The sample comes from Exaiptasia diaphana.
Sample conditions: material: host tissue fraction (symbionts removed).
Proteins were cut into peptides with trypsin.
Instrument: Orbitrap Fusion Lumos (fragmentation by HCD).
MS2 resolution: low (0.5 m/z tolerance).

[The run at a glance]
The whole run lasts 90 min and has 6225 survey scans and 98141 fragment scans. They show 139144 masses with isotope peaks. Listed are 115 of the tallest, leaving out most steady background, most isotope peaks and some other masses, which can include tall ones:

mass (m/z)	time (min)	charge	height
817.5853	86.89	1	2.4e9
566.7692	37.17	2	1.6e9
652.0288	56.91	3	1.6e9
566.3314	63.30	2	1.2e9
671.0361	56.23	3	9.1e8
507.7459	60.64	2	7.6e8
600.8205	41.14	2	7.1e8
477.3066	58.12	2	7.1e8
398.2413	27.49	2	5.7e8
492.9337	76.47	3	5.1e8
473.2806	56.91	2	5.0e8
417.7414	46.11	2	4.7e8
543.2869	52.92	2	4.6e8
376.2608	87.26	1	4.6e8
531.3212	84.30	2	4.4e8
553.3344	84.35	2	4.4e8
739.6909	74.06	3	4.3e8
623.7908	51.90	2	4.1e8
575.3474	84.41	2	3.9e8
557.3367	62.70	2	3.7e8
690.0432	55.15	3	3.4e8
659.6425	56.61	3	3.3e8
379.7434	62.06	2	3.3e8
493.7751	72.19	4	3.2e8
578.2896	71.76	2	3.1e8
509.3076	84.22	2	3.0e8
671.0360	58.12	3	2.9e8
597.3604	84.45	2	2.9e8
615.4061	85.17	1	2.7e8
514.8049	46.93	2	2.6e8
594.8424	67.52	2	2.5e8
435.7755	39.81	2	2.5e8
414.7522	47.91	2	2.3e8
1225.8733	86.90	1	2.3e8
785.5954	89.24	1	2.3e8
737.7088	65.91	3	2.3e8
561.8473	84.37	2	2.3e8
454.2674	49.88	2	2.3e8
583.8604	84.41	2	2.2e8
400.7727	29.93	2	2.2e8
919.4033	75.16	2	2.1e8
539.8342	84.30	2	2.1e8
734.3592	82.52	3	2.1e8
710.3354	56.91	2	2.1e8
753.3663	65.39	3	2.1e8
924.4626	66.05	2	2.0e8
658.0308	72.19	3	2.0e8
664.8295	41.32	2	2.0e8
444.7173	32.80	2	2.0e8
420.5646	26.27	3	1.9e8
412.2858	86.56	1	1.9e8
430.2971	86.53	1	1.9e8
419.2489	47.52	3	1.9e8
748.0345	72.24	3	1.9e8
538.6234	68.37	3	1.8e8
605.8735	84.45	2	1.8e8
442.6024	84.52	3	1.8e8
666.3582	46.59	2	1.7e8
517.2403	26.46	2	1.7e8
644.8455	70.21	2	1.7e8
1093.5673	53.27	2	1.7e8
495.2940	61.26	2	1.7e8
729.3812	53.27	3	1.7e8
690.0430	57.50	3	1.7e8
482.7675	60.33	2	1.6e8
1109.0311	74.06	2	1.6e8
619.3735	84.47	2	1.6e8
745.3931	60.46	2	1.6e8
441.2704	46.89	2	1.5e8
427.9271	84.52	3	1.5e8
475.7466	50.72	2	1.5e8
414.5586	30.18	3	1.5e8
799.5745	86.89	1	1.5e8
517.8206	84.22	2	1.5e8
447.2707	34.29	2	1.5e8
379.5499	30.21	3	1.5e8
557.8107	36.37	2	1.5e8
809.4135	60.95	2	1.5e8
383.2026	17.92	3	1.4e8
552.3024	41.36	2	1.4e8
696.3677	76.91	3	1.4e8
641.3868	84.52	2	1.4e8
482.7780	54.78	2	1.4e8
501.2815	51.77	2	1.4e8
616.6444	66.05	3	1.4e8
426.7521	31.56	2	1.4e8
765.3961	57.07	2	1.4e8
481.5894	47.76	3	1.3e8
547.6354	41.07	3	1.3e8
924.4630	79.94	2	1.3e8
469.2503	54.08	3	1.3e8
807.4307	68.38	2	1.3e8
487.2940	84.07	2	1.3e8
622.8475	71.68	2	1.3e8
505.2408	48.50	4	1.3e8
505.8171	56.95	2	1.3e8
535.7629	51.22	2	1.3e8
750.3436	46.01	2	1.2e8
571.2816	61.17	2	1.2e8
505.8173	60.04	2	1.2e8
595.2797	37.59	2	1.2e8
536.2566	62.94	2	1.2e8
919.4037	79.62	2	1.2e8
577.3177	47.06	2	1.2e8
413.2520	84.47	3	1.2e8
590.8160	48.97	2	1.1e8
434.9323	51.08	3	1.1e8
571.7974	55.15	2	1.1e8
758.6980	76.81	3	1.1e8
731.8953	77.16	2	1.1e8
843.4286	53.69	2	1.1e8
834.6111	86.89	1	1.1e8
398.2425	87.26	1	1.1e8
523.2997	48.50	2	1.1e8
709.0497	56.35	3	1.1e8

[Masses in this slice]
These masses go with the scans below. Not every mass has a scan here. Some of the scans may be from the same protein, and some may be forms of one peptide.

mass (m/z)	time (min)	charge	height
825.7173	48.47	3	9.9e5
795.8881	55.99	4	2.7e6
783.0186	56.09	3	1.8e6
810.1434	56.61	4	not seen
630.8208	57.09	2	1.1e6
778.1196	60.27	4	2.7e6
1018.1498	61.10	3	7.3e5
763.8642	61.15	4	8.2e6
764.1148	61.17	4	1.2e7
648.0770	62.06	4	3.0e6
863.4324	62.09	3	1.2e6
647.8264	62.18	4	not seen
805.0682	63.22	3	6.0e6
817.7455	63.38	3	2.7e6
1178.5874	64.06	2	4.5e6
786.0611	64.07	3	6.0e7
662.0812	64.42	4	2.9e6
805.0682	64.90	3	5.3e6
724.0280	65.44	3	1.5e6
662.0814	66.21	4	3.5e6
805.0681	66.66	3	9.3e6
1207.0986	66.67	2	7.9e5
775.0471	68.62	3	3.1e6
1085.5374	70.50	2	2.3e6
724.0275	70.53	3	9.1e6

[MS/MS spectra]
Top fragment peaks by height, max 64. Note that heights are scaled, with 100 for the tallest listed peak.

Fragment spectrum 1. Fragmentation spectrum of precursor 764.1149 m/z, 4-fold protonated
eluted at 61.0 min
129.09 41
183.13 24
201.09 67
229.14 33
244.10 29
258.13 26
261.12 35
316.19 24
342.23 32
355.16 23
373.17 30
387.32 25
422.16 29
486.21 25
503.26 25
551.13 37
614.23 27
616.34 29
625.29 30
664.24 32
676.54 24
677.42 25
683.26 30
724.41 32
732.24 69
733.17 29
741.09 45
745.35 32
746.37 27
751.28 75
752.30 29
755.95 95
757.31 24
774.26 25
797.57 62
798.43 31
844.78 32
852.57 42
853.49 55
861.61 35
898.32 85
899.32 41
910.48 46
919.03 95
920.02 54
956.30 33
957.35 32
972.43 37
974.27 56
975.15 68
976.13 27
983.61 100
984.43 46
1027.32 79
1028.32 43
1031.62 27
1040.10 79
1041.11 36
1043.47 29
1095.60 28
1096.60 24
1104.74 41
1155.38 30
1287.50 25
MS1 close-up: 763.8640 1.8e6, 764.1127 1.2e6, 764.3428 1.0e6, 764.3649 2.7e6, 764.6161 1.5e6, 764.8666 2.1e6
Best hit: QVEEQC(+57.02)AELEDQLQEEQNKVNHLNK with an M+1 precursor - very strong
Annotated peaks: 129.09: y1-18, 244.10: y2-17, 261.12: y2, 486.21: b4, 614.23: b5, 625.29: y5, 724.41: y6, 741.09: y12^2+, 757.31: b6-17, 774.26: b6, 797.57: y13^2+, 852.57: y7, 861.61: y14^2+, 919.03: y15^2+, 974.27: b8, 983.61: y16^2+, 1040.10: y17^2+, 1095.60: y18-18^2+, 1104.74: y18^2+

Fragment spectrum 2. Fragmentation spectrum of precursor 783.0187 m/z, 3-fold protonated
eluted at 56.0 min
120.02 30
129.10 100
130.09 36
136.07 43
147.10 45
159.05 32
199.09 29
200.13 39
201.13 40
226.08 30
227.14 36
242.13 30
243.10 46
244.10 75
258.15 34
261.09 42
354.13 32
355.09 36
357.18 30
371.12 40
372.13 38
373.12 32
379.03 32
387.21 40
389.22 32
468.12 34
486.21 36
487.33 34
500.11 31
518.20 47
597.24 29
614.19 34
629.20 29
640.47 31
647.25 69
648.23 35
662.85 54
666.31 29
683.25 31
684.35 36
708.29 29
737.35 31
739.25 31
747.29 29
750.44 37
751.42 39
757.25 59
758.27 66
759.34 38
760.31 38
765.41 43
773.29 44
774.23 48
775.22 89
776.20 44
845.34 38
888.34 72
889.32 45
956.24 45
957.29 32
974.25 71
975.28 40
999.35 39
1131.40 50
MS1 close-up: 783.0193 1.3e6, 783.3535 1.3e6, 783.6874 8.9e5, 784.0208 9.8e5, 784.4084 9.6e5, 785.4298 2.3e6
Best hit: QVEEQC(+57.02)AELEDQLQEEQNK - very strong
Annotated peaks: 147.10: y1, 200.13: a2, 243.10: y2-18, 261.09: y2, 357.18: b3, 371.12: y3-18, 389.22: y3, 486.21: b4, 518.20: y4, 597.24: b5-17, 614.19: b5, 629.20: y5-18, 647.25: y5, 648.23: y5 13C, 666.31: b11^2+, 774.23: b6, 775.22: y6, 776.20: y6 13C, 845.34: b7, 888.34: y7, 889.32: y7 13C, 974.25: b8, 975.28: b8 13C, 1131.40: y9

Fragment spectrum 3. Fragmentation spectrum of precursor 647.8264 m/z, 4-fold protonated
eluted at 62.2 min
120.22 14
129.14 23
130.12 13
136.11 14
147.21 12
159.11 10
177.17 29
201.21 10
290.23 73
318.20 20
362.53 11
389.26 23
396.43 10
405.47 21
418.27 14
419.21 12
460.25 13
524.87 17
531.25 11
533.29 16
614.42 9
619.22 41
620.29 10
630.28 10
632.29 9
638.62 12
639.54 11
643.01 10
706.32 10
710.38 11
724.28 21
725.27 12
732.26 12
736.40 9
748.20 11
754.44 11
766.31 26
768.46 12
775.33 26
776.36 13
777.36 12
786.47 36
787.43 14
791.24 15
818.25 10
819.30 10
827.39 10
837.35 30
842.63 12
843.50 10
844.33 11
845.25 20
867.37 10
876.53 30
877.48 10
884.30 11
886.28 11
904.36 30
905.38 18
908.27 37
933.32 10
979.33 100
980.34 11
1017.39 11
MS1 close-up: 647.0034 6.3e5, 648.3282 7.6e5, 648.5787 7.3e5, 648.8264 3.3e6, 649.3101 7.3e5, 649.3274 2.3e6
Best hit: HKLESEISEM(+15.99)KQDIEELDSALK - strong
Annotated peaks: 418.27: y4, 533.29: y5, 706.32: b6-18, 724.28: b6, 725.27: b6 13C, 768.46: y13^2+, 775.33: y7, 776.36: y7 13C, 786.47: b13^2+, 837.35: b7, 876.53: y15^2+, 904.36: y8, 905.38: y8 13C, 1017.39: y9

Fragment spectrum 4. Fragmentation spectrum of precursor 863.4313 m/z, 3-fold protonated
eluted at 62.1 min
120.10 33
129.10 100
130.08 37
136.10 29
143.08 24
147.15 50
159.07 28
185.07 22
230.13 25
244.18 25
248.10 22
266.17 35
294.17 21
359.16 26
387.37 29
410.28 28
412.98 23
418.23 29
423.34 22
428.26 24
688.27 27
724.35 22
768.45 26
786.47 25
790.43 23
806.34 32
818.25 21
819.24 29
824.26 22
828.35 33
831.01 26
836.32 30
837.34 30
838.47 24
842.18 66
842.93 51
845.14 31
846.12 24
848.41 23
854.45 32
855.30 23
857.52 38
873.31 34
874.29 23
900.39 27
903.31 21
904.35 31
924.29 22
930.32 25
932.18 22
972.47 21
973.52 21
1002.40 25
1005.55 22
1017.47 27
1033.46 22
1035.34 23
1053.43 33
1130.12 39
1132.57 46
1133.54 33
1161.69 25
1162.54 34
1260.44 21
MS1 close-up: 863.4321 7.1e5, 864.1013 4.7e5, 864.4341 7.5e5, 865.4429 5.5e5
Same neutral mass as scan 3, in a different charge state and at about the same time. Recurring here: scan 3's b6, b7, b13^2+, y4, y8, y9 and y13^2+.
Best hit: HKLESEISEM(+15.99)KQDIEELDSALK - very strong
Annotated peaks: 129.10: y1-18, 147.15: y1, 248.10: b2-18, 266.17: b2, 418.23: y4, 724.35: b6, 768.45: y13^2+, 786.47: b13^2+, 837.34: b7, 842.93: b14^2+, 857.52: precursor-18^3+, 904.35: y8, 1017.47: y9, 1053.43: b9, 1132.57: y10, 1133.54: y10 13C, 1162.54: y20^2+, 1260.44: y11

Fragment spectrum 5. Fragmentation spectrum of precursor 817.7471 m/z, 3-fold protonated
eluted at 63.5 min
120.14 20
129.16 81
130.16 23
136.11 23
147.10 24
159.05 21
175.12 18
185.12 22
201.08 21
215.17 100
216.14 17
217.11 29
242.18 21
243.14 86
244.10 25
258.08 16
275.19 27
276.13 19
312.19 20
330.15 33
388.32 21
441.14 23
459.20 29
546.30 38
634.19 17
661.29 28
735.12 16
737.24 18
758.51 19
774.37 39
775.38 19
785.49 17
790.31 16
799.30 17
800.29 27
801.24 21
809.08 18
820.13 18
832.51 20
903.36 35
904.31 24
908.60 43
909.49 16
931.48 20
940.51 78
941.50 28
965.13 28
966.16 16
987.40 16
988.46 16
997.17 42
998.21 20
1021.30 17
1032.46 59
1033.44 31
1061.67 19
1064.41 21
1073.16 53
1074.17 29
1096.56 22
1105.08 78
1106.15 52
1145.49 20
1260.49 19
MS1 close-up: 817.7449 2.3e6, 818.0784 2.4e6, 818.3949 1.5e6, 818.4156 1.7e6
Best hit: LESEISEM(+15.99)KQDIEELDSALKK - very strong
Annotated peaks: 147.10: y1, 215.17: a2, 243.14: b2, 258.08: y2-17, 275.19: y2, 312.19: b3-18, 330.15: b3, 388.32: y3, 441.14: b4-18, 459.20: b4 or y4, 546.30: y5, 661.29: y6, 737.24: y19^3+, 774.37: y7, 775.38: y7 13C, 832.51: y14^2+, 903.36: y8, 904.31: y8 13C, 931.48: y16-18^2+, 940.51: y16^2+, 997.17: y17^2+ or b17^2+, 1032.46: y9, 1033.44: y9 13C, 1061.67: y18^2+, 1105.08: y19^2+, 1145.49: y10, 1260.49: y11

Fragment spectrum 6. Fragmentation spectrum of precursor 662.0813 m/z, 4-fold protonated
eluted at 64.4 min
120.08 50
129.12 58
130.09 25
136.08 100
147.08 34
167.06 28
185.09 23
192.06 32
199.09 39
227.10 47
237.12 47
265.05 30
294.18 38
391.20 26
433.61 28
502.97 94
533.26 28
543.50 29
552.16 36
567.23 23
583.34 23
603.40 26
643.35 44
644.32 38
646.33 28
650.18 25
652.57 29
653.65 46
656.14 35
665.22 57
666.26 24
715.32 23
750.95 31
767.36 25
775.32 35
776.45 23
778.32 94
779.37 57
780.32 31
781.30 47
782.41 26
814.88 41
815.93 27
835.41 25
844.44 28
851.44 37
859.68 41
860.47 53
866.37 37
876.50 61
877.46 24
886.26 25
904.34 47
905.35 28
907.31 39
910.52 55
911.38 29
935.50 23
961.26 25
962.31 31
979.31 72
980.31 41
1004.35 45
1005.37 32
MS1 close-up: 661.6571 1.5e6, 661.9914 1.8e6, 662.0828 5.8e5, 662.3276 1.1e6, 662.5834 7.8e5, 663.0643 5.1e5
Best hit: H(+57.02)KLESEISEM(+15.99)KQDIEELDSALK - very weak; alternatively (+57.02)-HKLESEISEM(+15.99)KQDIEELDSALK - very weak; alternatively HKLE(+57.02)SEISEM(+15.99)KQDIEELDSALK - very weak
The site of the modification is ambiguous.
Annotated peaks (top candidate): 129.12: y1-18, 147.08: y1, 167.06: a1, 391.20: b6^2+, 533.26: y5, 646.33: y6, 652.57: b5, 775.32: y7, 776.45: y7 13C, 781.30: b6, 782.41: b6 13C, 814.88: b13^2+, 876.50: y15^2+, 904.34: y8, 905.35: y8 13C

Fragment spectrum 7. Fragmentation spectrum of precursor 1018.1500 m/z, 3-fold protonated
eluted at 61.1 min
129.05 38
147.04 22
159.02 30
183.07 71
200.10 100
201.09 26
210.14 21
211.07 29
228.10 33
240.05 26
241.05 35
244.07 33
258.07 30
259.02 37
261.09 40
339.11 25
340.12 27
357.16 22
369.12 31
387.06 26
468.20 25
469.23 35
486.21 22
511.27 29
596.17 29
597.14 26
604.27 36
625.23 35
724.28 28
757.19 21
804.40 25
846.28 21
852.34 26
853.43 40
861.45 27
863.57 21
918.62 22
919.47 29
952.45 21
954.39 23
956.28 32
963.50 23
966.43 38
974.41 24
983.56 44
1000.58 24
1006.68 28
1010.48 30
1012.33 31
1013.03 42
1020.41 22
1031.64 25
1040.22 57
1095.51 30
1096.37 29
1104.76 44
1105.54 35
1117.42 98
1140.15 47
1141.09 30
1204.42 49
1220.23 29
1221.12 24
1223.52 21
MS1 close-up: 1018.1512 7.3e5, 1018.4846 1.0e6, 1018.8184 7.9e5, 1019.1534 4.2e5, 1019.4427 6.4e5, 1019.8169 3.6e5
Relative to scan 2, the neutral mass is about 705.39 Da heavier. The peaks in common include that scan's b4, b8, y1 and y2. Moved by the same mass: that scan's y4 to 1223.52 (y10 here).
Best hit: QVEEQC(+57.02)AELEDQLQEEQNKVNHLNK - very strong
Annotated peaks: 129.05: y1-18, 147.04: y1, 200.10: a2, 210.14: b2-18, 211.07: b2-17, 228.10: b2, 261.09: y2, 339.11: b3-18, 340.12: b3-17, 357.16: b3 or y3-17, 468.20: b4-18, 486.21: b4, 511.27: y4, 596.17: b5-18, 625.23: y5, 724.28: y6, 757.19: b6-17, 852.34: y7, 861.45: y14^2+, 956.28: b8-18, 966.43: y8, 974.41: b8, 983.56: y16^2+, 1012.33: precursor-18^3+, 1040.22: y17^2+, 1104.76: y18^2+, 1140.15: y19^2+, 1220.23: y20^2+, 1223.52: y10

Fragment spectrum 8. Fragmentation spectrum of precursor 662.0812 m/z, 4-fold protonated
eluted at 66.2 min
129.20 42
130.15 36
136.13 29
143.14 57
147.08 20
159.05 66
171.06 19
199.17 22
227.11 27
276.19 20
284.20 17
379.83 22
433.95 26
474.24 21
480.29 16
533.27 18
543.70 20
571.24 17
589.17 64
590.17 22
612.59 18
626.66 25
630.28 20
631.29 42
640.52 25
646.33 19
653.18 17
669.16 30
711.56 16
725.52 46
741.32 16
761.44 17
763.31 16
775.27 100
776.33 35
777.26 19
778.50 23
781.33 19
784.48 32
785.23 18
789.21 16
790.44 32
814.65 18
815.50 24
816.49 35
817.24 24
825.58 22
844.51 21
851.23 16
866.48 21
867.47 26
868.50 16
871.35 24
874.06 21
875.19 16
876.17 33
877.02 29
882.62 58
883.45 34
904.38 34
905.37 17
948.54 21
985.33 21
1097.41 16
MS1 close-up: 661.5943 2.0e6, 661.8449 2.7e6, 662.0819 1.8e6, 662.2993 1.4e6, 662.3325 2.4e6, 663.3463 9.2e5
Best hit: H(+57.02)KLESEISEM(+15.99)KQDIEELDSALK - very weak; alternatively HKLESE(+57.02)ISEM(+15.99)KQDIEELDSALK - very weak; alternatively (+57.02)-HKLESEISEM(+15.99)KQDIEELDSALK - very weak; alternatively HKLE(+57.02)SEISEM(+15.99)KQDIEELDSALK - very weak
The site of the modification is ambiguous.
Annotated peaks (top candidate): 129.20: y1-18, 147.08: y1, 533.27: y5, 631.29: y11^2+, 646.33: y6, 763.31: b6-18, 775.27: y7 or y20^3+, 781.33: b6, 866.48: a7, 871.35: b14^2+, 876.17: y15^2+, 904.38: y8, 905.37: y8 13C

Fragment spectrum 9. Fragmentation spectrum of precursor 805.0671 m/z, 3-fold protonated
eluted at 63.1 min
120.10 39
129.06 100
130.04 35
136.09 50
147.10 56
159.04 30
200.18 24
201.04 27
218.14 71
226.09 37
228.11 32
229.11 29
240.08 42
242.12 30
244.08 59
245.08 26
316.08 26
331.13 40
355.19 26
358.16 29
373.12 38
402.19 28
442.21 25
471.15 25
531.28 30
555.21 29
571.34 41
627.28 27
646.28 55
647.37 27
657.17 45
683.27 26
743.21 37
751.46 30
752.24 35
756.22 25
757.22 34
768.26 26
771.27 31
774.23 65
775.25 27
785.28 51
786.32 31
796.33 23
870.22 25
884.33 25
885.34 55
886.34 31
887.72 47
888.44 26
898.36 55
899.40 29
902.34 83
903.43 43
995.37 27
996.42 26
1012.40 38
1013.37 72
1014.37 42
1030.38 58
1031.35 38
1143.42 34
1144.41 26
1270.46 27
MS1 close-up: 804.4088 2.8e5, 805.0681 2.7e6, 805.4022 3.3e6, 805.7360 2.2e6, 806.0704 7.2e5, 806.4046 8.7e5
Best hit: DKNIE(+57.02)QLNEELQQQDEAIAK - strong
Annotated peaks: 129.06: y1-18, 147.10: y1, 201.04: y2-17, 218.14: y2, 244.08: b2, 331.13: y3, 358.16: b3, 402.19: y4, 471.15: b4, 531.28: y5, 571.34: b9^2+, 627.28: b10-17^2+ or b10-18^2+, 646.28: y6, 647.37: y6 13C, 657.17: b5, 683.27: b11-18^2+, 756.22: b12^2+ or y7-18, 768.26: b6-17, 774.23: y7, 775.25: y7 13C, 785.28: b6, 786.32: b6 13C, 884.33: b14^2+ or y8-18, 898.36: b7, 899.40: b7 13C, 902.34: y8, 903.43: y8 13C, 995.37: b8-17, 1012.40: b8, 1030.38: y9, 1031.35: y9 13C, 1143.42: y10, 1144.41: y10 13C, 1270.46: b10

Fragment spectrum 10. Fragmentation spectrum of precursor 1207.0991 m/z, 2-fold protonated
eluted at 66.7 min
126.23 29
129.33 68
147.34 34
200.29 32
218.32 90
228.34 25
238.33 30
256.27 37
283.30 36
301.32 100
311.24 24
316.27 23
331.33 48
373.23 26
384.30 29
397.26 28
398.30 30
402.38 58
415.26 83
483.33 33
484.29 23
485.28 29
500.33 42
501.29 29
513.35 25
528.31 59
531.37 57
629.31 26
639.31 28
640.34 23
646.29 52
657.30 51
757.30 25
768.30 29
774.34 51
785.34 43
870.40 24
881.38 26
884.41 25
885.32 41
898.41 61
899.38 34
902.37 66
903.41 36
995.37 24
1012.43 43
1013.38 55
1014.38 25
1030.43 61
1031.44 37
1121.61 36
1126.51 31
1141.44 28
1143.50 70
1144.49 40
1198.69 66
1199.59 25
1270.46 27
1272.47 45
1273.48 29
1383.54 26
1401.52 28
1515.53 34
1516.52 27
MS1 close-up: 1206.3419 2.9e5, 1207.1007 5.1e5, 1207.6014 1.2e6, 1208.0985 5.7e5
Best hit: (+57.02)-DKNIEQLNEELQQQDEAIAK - weak; alternatively D(+57.02)KNIEQLNEELQQQDEAIAK - very weak; alternatively DK(+57.02)NIEQLNEELQQQDEAIAK - very weak
The site of the modification is ambiguous.
Annotated peaks (top candidate): 218.32: y2, 301.32: b2, 331.33: y3, 384.30: y4-18, 397.26: b3-18, 398.30: b3-17, 402.38: y4, 415.26: b3, 513.35: y5-18, 528.31: b4, 531.37: y5, 629.31: a5 or y6-17, 639.31: b5-18, 646.29: y6, 657.30: b5, 757.30: a6 or y7-17, 768.30: b6-17, 774.34: y7, 785.34: b6, 870.40: a7, 881.38: b7-17, 884.41: y8-18 or b14^2+, 898.41: b7, 899.38: b7 13C, 902.37: y8, 903.41: y8 13C, 995.37: b8-17, 1012.43: b8, 1030.43: y9, 1031.44: y9 13C, 1141.44: b9, 1143.50: y10, 1144.49: y10 13C, 1270.46: b10, 1272.47: y11, 1273.48: y11 13C, 1383.54: b11, 1401.52: y12, 1515.53: y13, 1516.52: y13 13C

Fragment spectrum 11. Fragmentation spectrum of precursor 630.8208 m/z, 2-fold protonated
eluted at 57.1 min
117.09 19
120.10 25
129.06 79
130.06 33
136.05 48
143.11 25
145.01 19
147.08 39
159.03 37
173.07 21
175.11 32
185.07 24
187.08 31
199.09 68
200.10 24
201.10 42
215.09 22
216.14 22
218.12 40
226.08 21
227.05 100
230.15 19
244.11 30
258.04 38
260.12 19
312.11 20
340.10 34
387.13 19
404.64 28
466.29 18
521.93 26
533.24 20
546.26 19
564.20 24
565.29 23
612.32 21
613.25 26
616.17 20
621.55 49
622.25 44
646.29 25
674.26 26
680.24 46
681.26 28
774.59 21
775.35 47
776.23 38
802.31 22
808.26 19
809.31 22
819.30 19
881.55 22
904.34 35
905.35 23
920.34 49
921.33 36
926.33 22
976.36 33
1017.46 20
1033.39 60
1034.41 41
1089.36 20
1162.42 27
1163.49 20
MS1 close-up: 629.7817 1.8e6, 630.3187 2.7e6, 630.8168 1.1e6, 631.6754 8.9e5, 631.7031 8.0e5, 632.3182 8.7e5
Against scan 4, this peptide measures about 1327.65 Da lighter. Recurring here: that scan's y1, y8 and y9.
Best hit: QDIEELDSALK - very strong
Annotated peaks: 129.06: y1-18, 147.08: y1, 226.08: b2-18, 227.05: b2-17, 244.11: b2, 260.12: y2, 340.10: b3-17, 533.24: y5, 621.55: precursor-18^2+, 646.29: y6, 775.35: y7, 904.34: y8, 905.35: y8 13C, 1017.46: y9

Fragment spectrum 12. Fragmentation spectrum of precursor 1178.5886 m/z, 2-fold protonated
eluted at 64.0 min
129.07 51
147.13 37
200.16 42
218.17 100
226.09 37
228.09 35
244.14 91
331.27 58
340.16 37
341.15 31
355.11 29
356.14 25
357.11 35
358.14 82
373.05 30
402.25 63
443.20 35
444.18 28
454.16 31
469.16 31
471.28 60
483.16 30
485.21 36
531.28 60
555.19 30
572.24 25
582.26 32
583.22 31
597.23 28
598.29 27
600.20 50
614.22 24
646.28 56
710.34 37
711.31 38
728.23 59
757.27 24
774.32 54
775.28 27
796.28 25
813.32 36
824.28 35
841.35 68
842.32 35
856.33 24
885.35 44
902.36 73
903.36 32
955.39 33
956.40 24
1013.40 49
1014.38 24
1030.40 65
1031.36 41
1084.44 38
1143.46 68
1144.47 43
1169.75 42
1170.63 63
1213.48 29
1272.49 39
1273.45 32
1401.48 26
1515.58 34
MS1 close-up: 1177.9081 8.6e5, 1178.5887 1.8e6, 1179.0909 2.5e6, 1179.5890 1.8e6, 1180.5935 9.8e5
Relative to scan 9, this peptide measures about 57.02 Da lighter. The peaks in common include scan 9's y3, y4, y5, y6, y7, y8, y9 and y10. Shifted by that mass: that scan's b5 to 600.20, b6 to 728.23, b7 to 841.35, b8 to 955.39, b10 to 1213.48.
Best hit: DKNIEQLNEELQQQDEAIAK - very strong
Annotated peaks: 129.07: y1-18, 147.13: y1, 200.16: y2-18, 218.17: y2, 226.09: b2-18, 244.14: b2, 331.27: y3, 340.16: b3-18, 358.14: b3, 402.25: y4, 443.20: a4, 454.16: b4-17, 471.28: b4, 531.28: y5, 572.24: a5 or y10^2+, 582.26: b5-18, 600.20: b5, 646.28: y6, 710.34: b6-18, 728.23: b6, 757.27: y7-17, 774.32: y7, 775.28: y7 13C, 841.35: b7, 842.32: b7 13C, 856.33: b14^2+, 902.36: y8, 903.36: y8 13C, 955.39: b8, 956.40: b8 13C, 1013.40: b17^2+ or y9-17, 1030.40: y9, 1031.36: y9 13C, 1084.44: b9, 1143.46: y10, 1144.47: y10 13C, 1169.75: precursor-18^2+, 1213.48: b10, 1272.49: y11, 1273.45: y11 13C, 1401.48: y12, 1515.58: y13

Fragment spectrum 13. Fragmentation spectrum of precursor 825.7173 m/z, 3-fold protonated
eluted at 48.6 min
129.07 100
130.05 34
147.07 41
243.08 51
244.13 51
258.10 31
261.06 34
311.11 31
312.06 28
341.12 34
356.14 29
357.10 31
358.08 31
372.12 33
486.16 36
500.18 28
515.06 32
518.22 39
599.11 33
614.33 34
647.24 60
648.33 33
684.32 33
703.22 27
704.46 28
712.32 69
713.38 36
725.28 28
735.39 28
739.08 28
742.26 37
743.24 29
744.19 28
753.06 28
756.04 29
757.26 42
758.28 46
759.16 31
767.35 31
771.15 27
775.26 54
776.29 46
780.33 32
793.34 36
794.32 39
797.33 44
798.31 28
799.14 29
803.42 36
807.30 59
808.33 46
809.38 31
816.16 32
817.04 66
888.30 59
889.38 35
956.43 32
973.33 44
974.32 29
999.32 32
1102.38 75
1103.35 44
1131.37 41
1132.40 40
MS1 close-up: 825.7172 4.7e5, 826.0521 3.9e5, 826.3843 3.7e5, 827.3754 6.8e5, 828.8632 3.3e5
Relative to scan 2, this peptide measures about 128.10 Da heavier. Recurring here: that scan's y1, y2, y4, y5, y6, y7 and y9. Moved by the same mass: scan 2's b5 to 742.26 (b6 here), b7 to 973.33 (b8 here), b8 to 1102.38 (b9 here).
Best hit: KQVEEQC(+57.02)AELEDQLQEEQNK - very strong
Annotated peaks: 129.07: b2^2+ or y1-18, 147.07: y1, 243.08: y2-18 or b4^2+, 261.06: y2, 356.14: b3, 500.18: y4-18, 518.22: y4, 647.24: y5, 648.33: y5 13C, 725.28: b6-17, 742.26: b6, 775.26: y6, 794.32: b13^2+, 888.30: y7, 889.38: y7 13C, 973.33: b8, 974.32: b8 13C, 1102.38: b9, 1103.35: b9 13C, 1131.37: y9

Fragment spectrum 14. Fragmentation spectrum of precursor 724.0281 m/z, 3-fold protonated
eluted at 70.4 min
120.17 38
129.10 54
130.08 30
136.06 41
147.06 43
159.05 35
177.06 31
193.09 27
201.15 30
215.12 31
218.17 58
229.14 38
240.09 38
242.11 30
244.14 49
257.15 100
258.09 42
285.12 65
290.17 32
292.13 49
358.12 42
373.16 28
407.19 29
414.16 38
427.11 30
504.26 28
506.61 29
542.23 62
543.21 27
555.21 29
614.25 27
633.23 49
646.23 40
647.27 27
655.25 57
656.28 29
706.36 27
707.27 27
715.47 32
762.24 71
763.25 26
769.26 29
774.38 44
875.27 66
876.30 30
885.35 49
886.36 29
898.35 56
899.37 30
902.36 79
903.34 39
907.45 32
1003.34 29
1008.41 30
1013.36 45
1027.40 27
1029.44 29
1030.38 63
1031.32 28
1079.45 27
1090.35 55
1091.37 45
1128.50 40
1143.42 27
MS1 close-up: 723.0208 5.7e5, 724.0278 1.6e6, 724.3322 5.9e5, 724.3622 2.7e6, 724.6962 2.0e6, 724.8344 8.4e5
Relative to scan 12, the neutral mass is about 186.10 Da lighter. Shared peaks include that scan's y1, y2, y6, y7, y8, y9 and y10. Shifted by that mass: scan 12's b4 to 285.12 (b2 here), b5 to 414.16 (b3 here), b6 to 542.23 (b4 here), b7 to 655.25 (b5 here), b8 to 769.26 (b6 here).
Best hit: (+57.02)-NIEQLNEELQQQDEAIAK - moderate
Annotated peaks: 147.06: y1, 218.17: y2, 257.15: a2, 285.12: b2, 414.16: b3, 542.23: b4, 543.21: b4 13C, 646.23: y6, 655.25: b5, 656.28: b5 13C, 769.26: b6, 774.38: y7, 885.35: b14^2+ or y8-17, 898.35: b7, 899.37: b7 13C, 902.36: y8, 903.34: y8 13C, 1003.34: b17-18^2+, 1027.40: b8, 1030.38: y9, 1031.32: y9 13C, 1143.42: y10

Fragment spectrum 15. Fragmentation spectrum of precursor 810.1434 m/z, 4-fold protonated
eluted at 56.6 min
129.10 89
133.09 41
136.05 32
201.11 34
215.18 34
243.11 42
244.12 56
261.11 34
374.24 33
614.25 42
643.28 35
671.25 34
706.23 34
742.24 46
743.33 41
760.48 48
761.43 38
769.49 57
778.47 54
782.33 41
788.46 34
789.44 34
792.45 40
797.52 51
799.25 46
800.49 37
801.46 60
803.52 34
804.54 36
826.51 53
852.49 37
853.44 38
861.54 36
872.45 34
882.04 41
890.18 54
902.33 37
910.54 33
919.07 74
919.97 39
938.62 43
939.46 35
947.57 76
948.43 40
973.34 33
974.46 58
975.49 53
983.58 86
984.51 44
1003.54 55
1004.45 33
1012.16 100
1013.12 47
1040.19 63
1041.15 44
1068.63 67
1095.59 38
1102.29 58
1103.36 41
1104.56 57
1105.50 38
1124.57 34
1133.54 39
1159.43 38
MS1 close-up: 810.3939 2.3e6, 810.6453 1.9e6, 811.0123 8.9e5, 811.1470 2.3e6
Best hit: KQVEEQC(+57.02)AE(+57.02)LEDQLQEEQNKVNHLNK - very weak; alternatively KQVEEQC(+57.02)AELE(+57.02)DQLQEEQNKVNHLNK - very weak; alternatively KQVEEQC(+57.02)AELED(+57.02)QLQEEQNKVNHLNK - very weak; alternatively KQVE(+57.02)EQC(+57.02)AELEDQLQEEQNKVNHLNK - very weak
The site of the modification is ambiguous.
Annotated peaks (top candidate): 129.10: b2^2+ or y1-18, 243.11: y2-18 or b4^2+, 261.11: y2, 374.24: y3, 614.25: b5, 742.24: b6, 797.52: y13^2+, 852.49: y7, 861.54: y14^2+, 902.33: b7, 919.07: y15^2+, 973.34: b8, 983.58: y16^2+, 1040.19: y17^2+, 1133.54: y18^2+, 1159.43: b9

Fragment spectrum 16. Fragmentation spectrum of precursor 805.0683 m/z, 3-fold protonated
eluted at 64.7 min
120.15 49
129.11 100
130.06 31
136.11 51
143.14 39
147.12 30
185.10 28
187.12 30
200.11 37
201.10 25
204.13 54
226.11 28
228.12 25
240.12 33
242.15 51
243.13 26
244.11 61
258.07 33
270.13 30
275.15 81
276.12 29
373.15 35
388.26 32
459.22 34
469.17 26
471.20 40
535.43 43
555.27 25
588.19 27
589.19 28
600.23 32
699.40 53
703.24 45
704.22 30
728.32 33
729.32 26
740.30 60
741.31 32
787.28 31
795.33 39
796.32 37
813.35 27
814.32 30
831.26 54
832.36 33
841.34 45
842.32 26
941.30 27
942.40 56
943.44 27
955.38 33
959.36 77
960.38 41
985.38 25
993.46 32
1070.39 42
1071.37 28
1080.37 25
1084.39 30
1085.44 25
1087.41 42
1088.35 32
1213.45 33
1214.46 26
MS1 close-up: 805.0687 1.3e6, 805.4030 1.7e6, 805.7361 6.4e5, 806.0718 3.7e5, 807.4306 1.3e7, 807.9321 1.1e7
Best hit: not identified

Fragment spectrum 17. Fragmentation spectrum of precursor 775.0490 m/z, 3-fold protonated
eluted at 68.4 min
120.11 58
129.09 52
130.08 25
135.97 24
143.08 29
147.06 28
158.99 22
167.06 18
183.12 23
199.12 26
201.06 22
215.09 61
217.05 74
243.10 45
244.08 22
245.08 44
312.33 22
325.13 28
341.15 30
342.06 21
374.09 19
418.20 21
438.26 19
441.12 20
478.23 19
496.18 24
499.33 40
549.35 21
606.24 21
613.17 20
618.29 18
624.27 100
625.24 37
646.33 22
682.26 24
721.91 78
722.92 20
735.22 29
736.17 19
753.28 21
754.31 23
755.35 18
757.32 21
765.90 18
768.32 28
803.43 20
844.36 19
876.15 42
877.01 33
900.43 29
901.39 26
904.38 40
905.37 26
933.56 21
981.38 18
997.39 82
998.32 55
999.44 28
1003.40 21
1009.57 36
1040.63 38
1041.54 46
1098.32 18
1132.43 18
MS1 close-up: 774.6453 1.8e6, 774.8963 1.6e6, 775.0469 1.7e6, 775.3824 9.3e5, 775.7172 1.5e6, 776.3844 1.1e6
Against scan 5, the neutral mass is about 128.09 Da lighter. Recurring here: scan 5's b2 and y1. Shifted by that mass, divided by the ion's charge: that scan's y5 to 418.20 (y4 here), y7 to 646.33 (y6 here), y9 to 904.38 (y8 here), y11 to 1132.43 (y10 here), y14^2+ to 768.32 (y13^2+ here).
Best hit: LESEISEM(+15.99)KQDIEELDSALK - strong
Annotated peaks: 129.09: y1-18, 147.06: y1, 215.09: a2, 243.10: b2, 418.20: y4, 441.12: b4-18, 646.33: y6, 757.32: y7-18, 765.90: b13-18^2+, 768.32: y13^2+, 876.15: y15^2+, 904.38: y8, 905.37: y8 13C, 997.39: y17^2+ or b17^2+, 1132.43: y10

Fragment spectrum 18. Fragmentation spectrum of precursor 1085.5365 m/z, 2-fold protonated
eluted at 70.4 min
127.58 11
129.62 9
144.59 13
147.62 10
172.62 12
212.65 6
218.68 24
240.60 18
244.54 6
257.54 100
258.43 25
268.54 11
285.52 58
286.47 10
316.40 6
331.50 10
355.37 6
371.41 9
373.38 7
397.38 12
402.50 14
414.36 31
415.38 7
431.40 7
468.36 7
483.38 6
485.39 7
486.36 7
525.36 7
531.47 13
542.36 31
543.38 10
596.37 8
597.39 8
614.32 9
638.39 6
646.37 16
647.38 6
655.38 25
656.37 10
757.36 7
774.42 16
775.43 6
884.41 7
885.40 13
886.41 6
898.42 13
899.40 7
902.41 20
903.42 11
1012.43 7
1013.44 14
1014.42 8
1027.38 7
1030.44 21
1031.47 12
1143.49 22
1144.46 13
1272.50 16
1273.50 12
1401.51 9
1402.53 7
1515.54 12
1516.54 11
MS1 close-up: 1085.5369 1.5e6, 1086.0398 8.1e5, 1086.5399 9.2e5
Compared with scan 12, this peptide measures about 186.10 Da lighter. Shared peaks include that scan's y6, y7, y8, y9, y10, y11, y12 and y13. Moved by the same mass: that scan's b4 to 285.52 (b2 here), b5 to 414.36 (b3 here), b6 to 542.36 (b4 here), b7 to 655.38 (b5 here), b9 to 898.42 (b7 here).
Best hit: (+57.02)-NIEQLNEELQQQDEAIAK - moderate
Annotated peaks: 285.52: b2, 331.50: y3, 397.38: b3-17, 402.50: y4, 414.36: b3, 415.38: b3 13C, 525.36: b4-17, 531.47: y5, 542.36: b4, 543.38: b4 13C, 638.39: b5-17, 646.37: y6, 647.38: y6 13C, 655.38: b5, 656.37: b5 13C, 757.36: y7-17, 774.42: y7, 775.43: y7 13C, 884.41: y8-18, 885.40: y8-17, 886.41: y8-17 13C, 898.42: b7, 899.40: b7 13C, 902.41: y8, 903.42: y8 13C, 1012.43: y9-18, 1013.44: y9-17, 1014.42: y9-17 13C, 1027.38: b8, 1030.44: y9, 1031.47: y9 13C, 1143.49: y10, 1144.46: y10 13C, 1272.50: y11, 1273.50: y11 13C, 1401.51: y12, 1402.53: y12 13C, 1515.54: y13, 1516.54: y13 13C

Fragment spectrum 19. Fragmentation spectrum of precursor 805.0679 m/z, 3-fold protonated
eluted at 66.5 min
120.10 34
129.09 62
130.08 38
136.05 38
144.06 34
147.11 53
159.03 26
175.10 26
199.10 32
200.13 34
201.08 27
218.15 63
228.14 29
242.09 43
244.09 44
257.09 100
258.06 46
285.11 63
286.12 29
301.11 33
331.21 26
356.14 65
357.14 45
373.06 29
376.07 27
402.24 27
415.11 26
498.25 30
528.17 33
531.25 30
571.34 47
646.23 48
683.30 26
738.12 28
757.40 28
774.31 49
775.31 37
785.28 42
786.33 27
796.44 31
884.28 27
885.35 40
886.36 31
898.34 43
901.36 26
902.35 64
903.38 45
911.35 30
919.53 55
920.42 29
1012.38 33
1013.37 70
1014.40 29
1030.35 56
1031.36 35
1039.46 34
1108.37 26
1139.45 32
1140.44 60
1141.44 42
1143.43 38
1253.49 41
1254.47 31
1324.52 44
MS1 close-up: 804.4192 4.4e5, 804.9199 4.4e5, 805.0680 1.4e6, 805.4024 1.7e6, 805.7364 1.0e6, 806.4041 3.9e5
Same precursor as scan 9, but 3 min later. A modification may sit on another residue here, which would move the fragments between the two sites. The peaks in common include that scan's y3, y4, y5, y6, y7, y8, y9 and y10.
Best hit: D(+57.02)KNIEQLNEELQQQDEAIAK - weak; alternatively DK(+57.02)NIEQLNEELQQQDEAIAK - very weak; alternatively (+57.02)-DKNIEQLNEELQQQDEAIAK - very weak
The site of the modification is ambiguous.
Annotated peaks (top candidate): 147.11: y1, 218.15: y2, 301.11: b2, 331.21: y3, 402.24: y4, 415.11: b3, 528.17: b4, 531.25: y5, 571.34: b9^2+, 646.23: y6, 683.30: b11-18^2+, 774.31: y7, 785.28: b6, 786.33: b6 13C, 884.28: b14^2+ or y8-18, 898.34: b7, 902.35: y8, 903.38: y8 13C, 1012.38: b8, 1030.35: y9, 1031.36: y9 13C, 1143.43: y10

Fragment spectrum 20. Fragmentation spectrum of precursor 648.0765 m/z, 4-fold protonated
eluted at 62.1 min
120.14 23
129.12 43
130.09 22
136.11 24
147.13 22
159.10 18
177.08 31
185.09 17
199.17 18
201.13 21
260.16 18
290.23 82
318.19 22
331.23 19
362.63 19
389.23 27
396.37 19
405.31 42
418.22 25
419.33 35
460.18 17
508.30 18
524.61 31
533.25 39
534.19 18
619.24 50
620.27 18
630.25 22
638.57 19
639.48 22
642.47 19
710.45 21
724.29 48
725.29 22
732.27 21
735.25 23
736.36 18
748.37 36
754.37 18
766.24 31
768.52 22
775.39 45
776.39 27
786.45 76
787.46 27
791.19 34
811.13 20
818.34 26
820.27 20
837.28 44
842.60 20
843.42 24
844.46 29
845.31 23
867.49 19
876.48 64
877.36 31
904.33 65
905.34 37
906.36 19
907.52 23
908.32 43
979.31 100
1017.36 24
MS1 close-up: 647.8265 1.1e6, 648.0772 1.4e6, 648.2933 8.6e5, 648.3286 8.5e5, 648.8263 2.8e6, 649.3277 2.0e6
Best hit: HKLESEISEM(+15.99)KQDIEELDSALK with an M+1 precursor - very strong
Annotated peaks: 129.12: y1-18, 147.13: y1, 260.16: y2, 331.23: y3, 362.63: b6^2+, 418.22: y4, 419.33: b7^2+, 508.30: b4, 524.61: b13^3+, 533.25: y5, 534.19: y5 13C, 724.29: b6, 725.29: b6 13C, 768.52: y13^2+, 775.39: y7, 776.39: y7 13C, 786.45: b13^2+, 837.28: b7, 867.49: y15-18^2+, 876.48: y15^2+, 904.33: y8, 905.34: y8 13C, 907.52: b15^2+, 1017.36: y9

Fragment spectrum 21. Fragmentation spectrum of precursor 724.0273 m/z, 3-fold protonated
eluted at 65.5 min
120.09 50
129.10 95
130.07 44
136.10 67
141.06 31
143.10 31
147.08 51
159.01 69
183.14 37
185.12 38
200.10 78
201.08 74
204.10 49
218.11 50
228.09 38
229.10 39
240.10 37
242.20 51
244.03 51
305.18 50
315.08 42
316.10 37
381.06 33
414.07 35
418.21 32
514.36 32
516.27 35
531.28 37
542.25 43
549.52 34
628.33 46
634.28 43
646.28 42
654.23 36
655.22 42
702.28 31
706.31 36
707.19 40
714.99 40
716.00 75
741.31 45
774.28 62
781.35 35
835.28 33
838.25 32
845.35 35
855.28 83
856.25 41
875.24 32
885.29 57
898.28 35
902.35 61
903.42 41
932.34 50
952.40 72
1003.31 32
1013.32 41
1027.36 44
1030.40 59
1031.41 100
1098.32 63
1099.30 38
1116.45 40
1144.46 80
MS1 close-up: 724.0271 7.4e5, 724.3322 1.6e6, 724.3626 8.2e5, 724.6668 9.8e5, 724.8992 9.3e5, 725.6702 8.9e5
Best hit: (+57.02)-NIEQLNEELQQQDEAIAK - weak; alternatively NIE(+57.02)QLNEELQQQDEAIAK - weak
The site of the modification is ambiguous.
Annotated peaks (top candidate): 147.08: y1, 218.11: y2, 414.07: b3, 531.28: y5, 542.25: b4, 646.28: y6, 655.22: b5, 774.28: y7, 898.28: b7, 902.35: y8, 903.42: y8 13C, 1027.36: b8, 1030.40: y9

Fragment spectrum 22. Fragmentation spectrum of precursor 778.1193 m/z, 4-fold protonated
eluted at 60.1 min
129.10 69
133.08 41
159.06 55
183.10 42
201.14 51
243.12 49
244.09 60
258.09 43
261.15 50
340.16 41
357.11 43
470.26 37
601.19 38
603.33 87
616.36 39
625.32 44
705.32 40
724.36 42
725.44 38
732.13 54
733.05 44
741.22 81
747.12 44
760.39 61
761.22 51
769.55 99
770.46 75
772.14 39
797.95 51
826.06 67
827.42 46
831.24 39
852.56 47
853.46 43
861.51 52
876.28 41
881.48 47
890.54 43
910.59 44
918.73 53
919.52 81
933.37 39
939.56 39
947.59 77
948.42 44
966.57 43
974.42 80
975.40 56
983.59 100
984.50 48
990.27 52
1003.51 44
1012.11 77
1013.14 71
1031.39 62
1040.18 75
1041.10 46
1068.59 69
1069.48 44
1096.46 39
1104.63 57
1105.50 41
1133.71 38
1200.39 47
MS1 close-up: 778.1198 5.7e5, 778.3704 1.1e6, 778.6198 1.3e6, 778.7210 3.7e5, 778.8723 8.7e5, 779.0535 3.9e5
Best hit: QVEEQC(+57.02)AELEDQLQE(+57.02)EQNKVNHLNK - very weak; alternatively QVEEQC(+57.02)AELEDQLQEE(+57.02)QNKVNHLNK - very weak
The site of the modification is ambiguous.
Annotated peaks (top candidate): 129.10: y1-18, 243.12: y2-18, 261.15: y2, 357.11: b3, 625.32: y5, 724.36: y6, 769.55: y12^2+, 826.06: y13^2+, 852.56: y7, 947.59: y15^2+, 966.57: y8, 974.42: b8, 975.40: b8 13C, 1012.11: y16^2+, 1068.59: y17^2+

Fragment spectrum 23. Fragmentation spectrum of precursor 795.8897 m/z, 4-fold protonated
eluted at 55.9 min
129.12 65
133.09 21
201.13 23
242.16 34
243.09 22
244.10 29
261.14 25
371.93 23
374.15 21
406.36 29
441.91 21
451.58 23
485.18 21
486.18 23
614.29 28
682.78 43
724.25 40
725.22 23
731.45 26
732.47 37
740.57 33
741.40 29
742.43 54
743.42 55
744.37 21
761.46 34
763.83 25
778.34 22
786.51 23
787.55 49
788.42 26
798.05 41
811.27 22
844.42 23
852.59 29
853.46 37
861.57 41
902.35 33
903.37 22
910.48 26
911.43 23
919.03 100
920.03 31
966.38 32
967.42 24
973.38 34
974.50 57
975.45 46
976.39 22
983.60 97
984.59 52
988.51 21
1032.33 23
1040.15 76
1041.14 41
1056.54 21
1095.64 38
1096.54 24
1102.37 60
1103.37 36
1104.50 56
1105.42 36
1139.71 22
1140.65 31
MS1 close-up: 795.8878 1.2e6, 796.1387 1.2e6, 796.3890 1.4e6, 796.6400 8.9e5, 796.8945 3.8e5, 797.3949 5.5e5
Compared with scan 7, the neutral mass is about 128.10 Da heavier. Shared peaks include that scan's y2, y6, y8, y14^2+, y16^2+, y17^2+ and y18^2+. Shifted by that mass: scan 7's b4 to 614.29 (b5 here), b8 to 1102.37 (b9 here).
Best hit: KQVEEQC(+57.02)AELEDQLQEEQNKVNHLNK - very strong
Annotated peaks: 129.12: b2^2+ or y1-18, 244.10: y2-17, 261.14: y2, 371.93: b6^2+, 374.15: y3, 451.58: b7^2+, 485.18: b4, 614.29: b5, 724.25: y6, 725.22: y6 13C, 742.43: b6, 852.59: y7 or y14-18^2+, 861.57: y14^2+, 902.35: b7, 903.37: b7 13C, 919.03: y15^2+, 966.38: y8, 967.42: y8 13C, 973.38: b8, 983.60: y16^2+, 1040.15: y17^2+, 1102.37: b9, 1103.37: b9 13C, 1104.50: y18^2+

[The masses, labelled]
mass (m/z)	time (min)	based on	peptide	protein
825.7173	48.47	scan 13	KQVEEQC(+57.02)AELEDQLQEEQNK	Myosin heavy chain (A0A913XA98)
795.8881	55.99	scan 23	KQVEEQC(+57.02)AELEDQLQEEQNKVNHLNK	Myosin heavy chain (A0A913XA98)
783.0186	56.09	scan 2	QVEEQC(+57.02)AELEDQLQEEQNK	Myosin heavy chain (A0A913XA98)
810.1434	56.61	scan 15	KQVEEQC(+57.02)AE(+57.02)LEDQLQEEQNKVNHLNK (only a guess)	Myosin heavy chain (A0A913XA98), if the peptide is right
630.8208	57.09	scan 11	QDIEELDSALK	Myosin heavy chain (A0A913XA98)
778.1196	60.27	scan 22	QVEEQC(+57.02)AELEDQLQE(+57.02)EQNKVNHLNK (only a guess)	Myosin heavy chain (A0A913XA98), if the peptide is right
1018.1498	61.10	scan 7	QVEEQC(+57.02)AELEDQLQEEQNKVNHLNK	Myosin heavy chain (A0A913XA98)
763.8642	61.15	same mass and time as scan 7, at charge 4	QVEEQC(+57.02)AELEDQLQEEQNKVNHLNK	Myosin heavy chain (A0A913XA98)
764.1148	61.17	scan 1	QVEEQC(+57.02)AELEDQLQEEQNKVNHLNK with an M+1 precursor	Myosin heavy chain (A0A913XA98)
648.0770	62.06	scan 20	HKLESEISEM(+15.99)KQDIEELDSALK with an M+1 precursor	Myosin heavy chain (A0A913XA98)
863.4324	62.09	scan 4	HKLESEISEM(+15.99)KQDIEELDSALK	Myosin heavy chain (A0A913XA98)
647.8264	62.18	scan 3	HKLESEISEM(+15.99)KQDIEELDSALK	Myosin heavy chain (A0A913XA98)
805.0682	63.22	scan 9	DKNIE(+57.02)QLNEELQQQDEAIAK	Myosin heavy chain (A0A913XA98)
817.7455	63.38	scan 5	LESEISEM(+15.99)KQDIEELDSALKK	Myosin heavy chain (A0A913XA98)
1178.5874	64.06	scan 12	DKNIEQLNEELQQQDEAIAK	Myosin heavy chain (A0A913XA98)
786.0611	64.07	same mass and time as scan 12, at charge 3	DKNIEQLNEELQQQDEAIAK	Myosin heavy chain (A0A913XA98)
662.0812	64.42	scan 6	H(+57.02)KLESEISEM(+15.99)KQDIEELDSALK (only a guess)	Myosin heavy chain (A0A913XA98), if the peptide is right
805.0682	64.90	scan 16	no label	-
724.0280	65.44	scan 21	(+57.02)-NIEQLNEELQQQDEAIAK (site uncertain)	Myosin heavy chain (A0A913XA98)
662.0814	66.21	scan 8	H(+57.02)KLESEISEM(+15.99)KQDIEELDSALK (only a guess)	Myosin heavy chain (A0A913XA98), if the peptide is right
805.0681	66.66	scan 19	D(+57.02)KNIEQLNEELQQQDEAIAK (uncertain)	Myosin heavy chain (A0A913XA98), if the peptide is right
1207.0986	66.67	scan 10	(+57.02)-DKNIEQLNEELQQQDEAIAK (only a guess)	Myosin heavy chain (A0A913XA98), if the peptide is right
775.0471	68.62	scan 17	LESEISEM(+15.99)KQDIEELDSALK	Myosin heavy chain (A0A913XA98)
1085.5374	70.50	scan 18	(+57.02)-NIEQLNEELQQQDEAIAK (uncertain)	Myosin heavy chain (A0A913XA98), if the peptide is right
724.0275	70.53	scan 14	(+57.02)-NIEQLNEELQQQDEAIAK (uncertain)	Myosin heavy chain (A0A913XA98), if the peptide is right

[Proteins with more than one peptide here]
- Scans 1, 2, 3, 4, 5, 7, 9, 11, 12, 13, 17, 20, 21 and 23: 10 peptides of Myosin heavy chain (A0A913XA98). These scans cover residues 927-949, 958-977 and 983-1008 of its 1944 residues. Scans 6, 8, 10, 14, 15, 18, 19 and 22 may belong here too.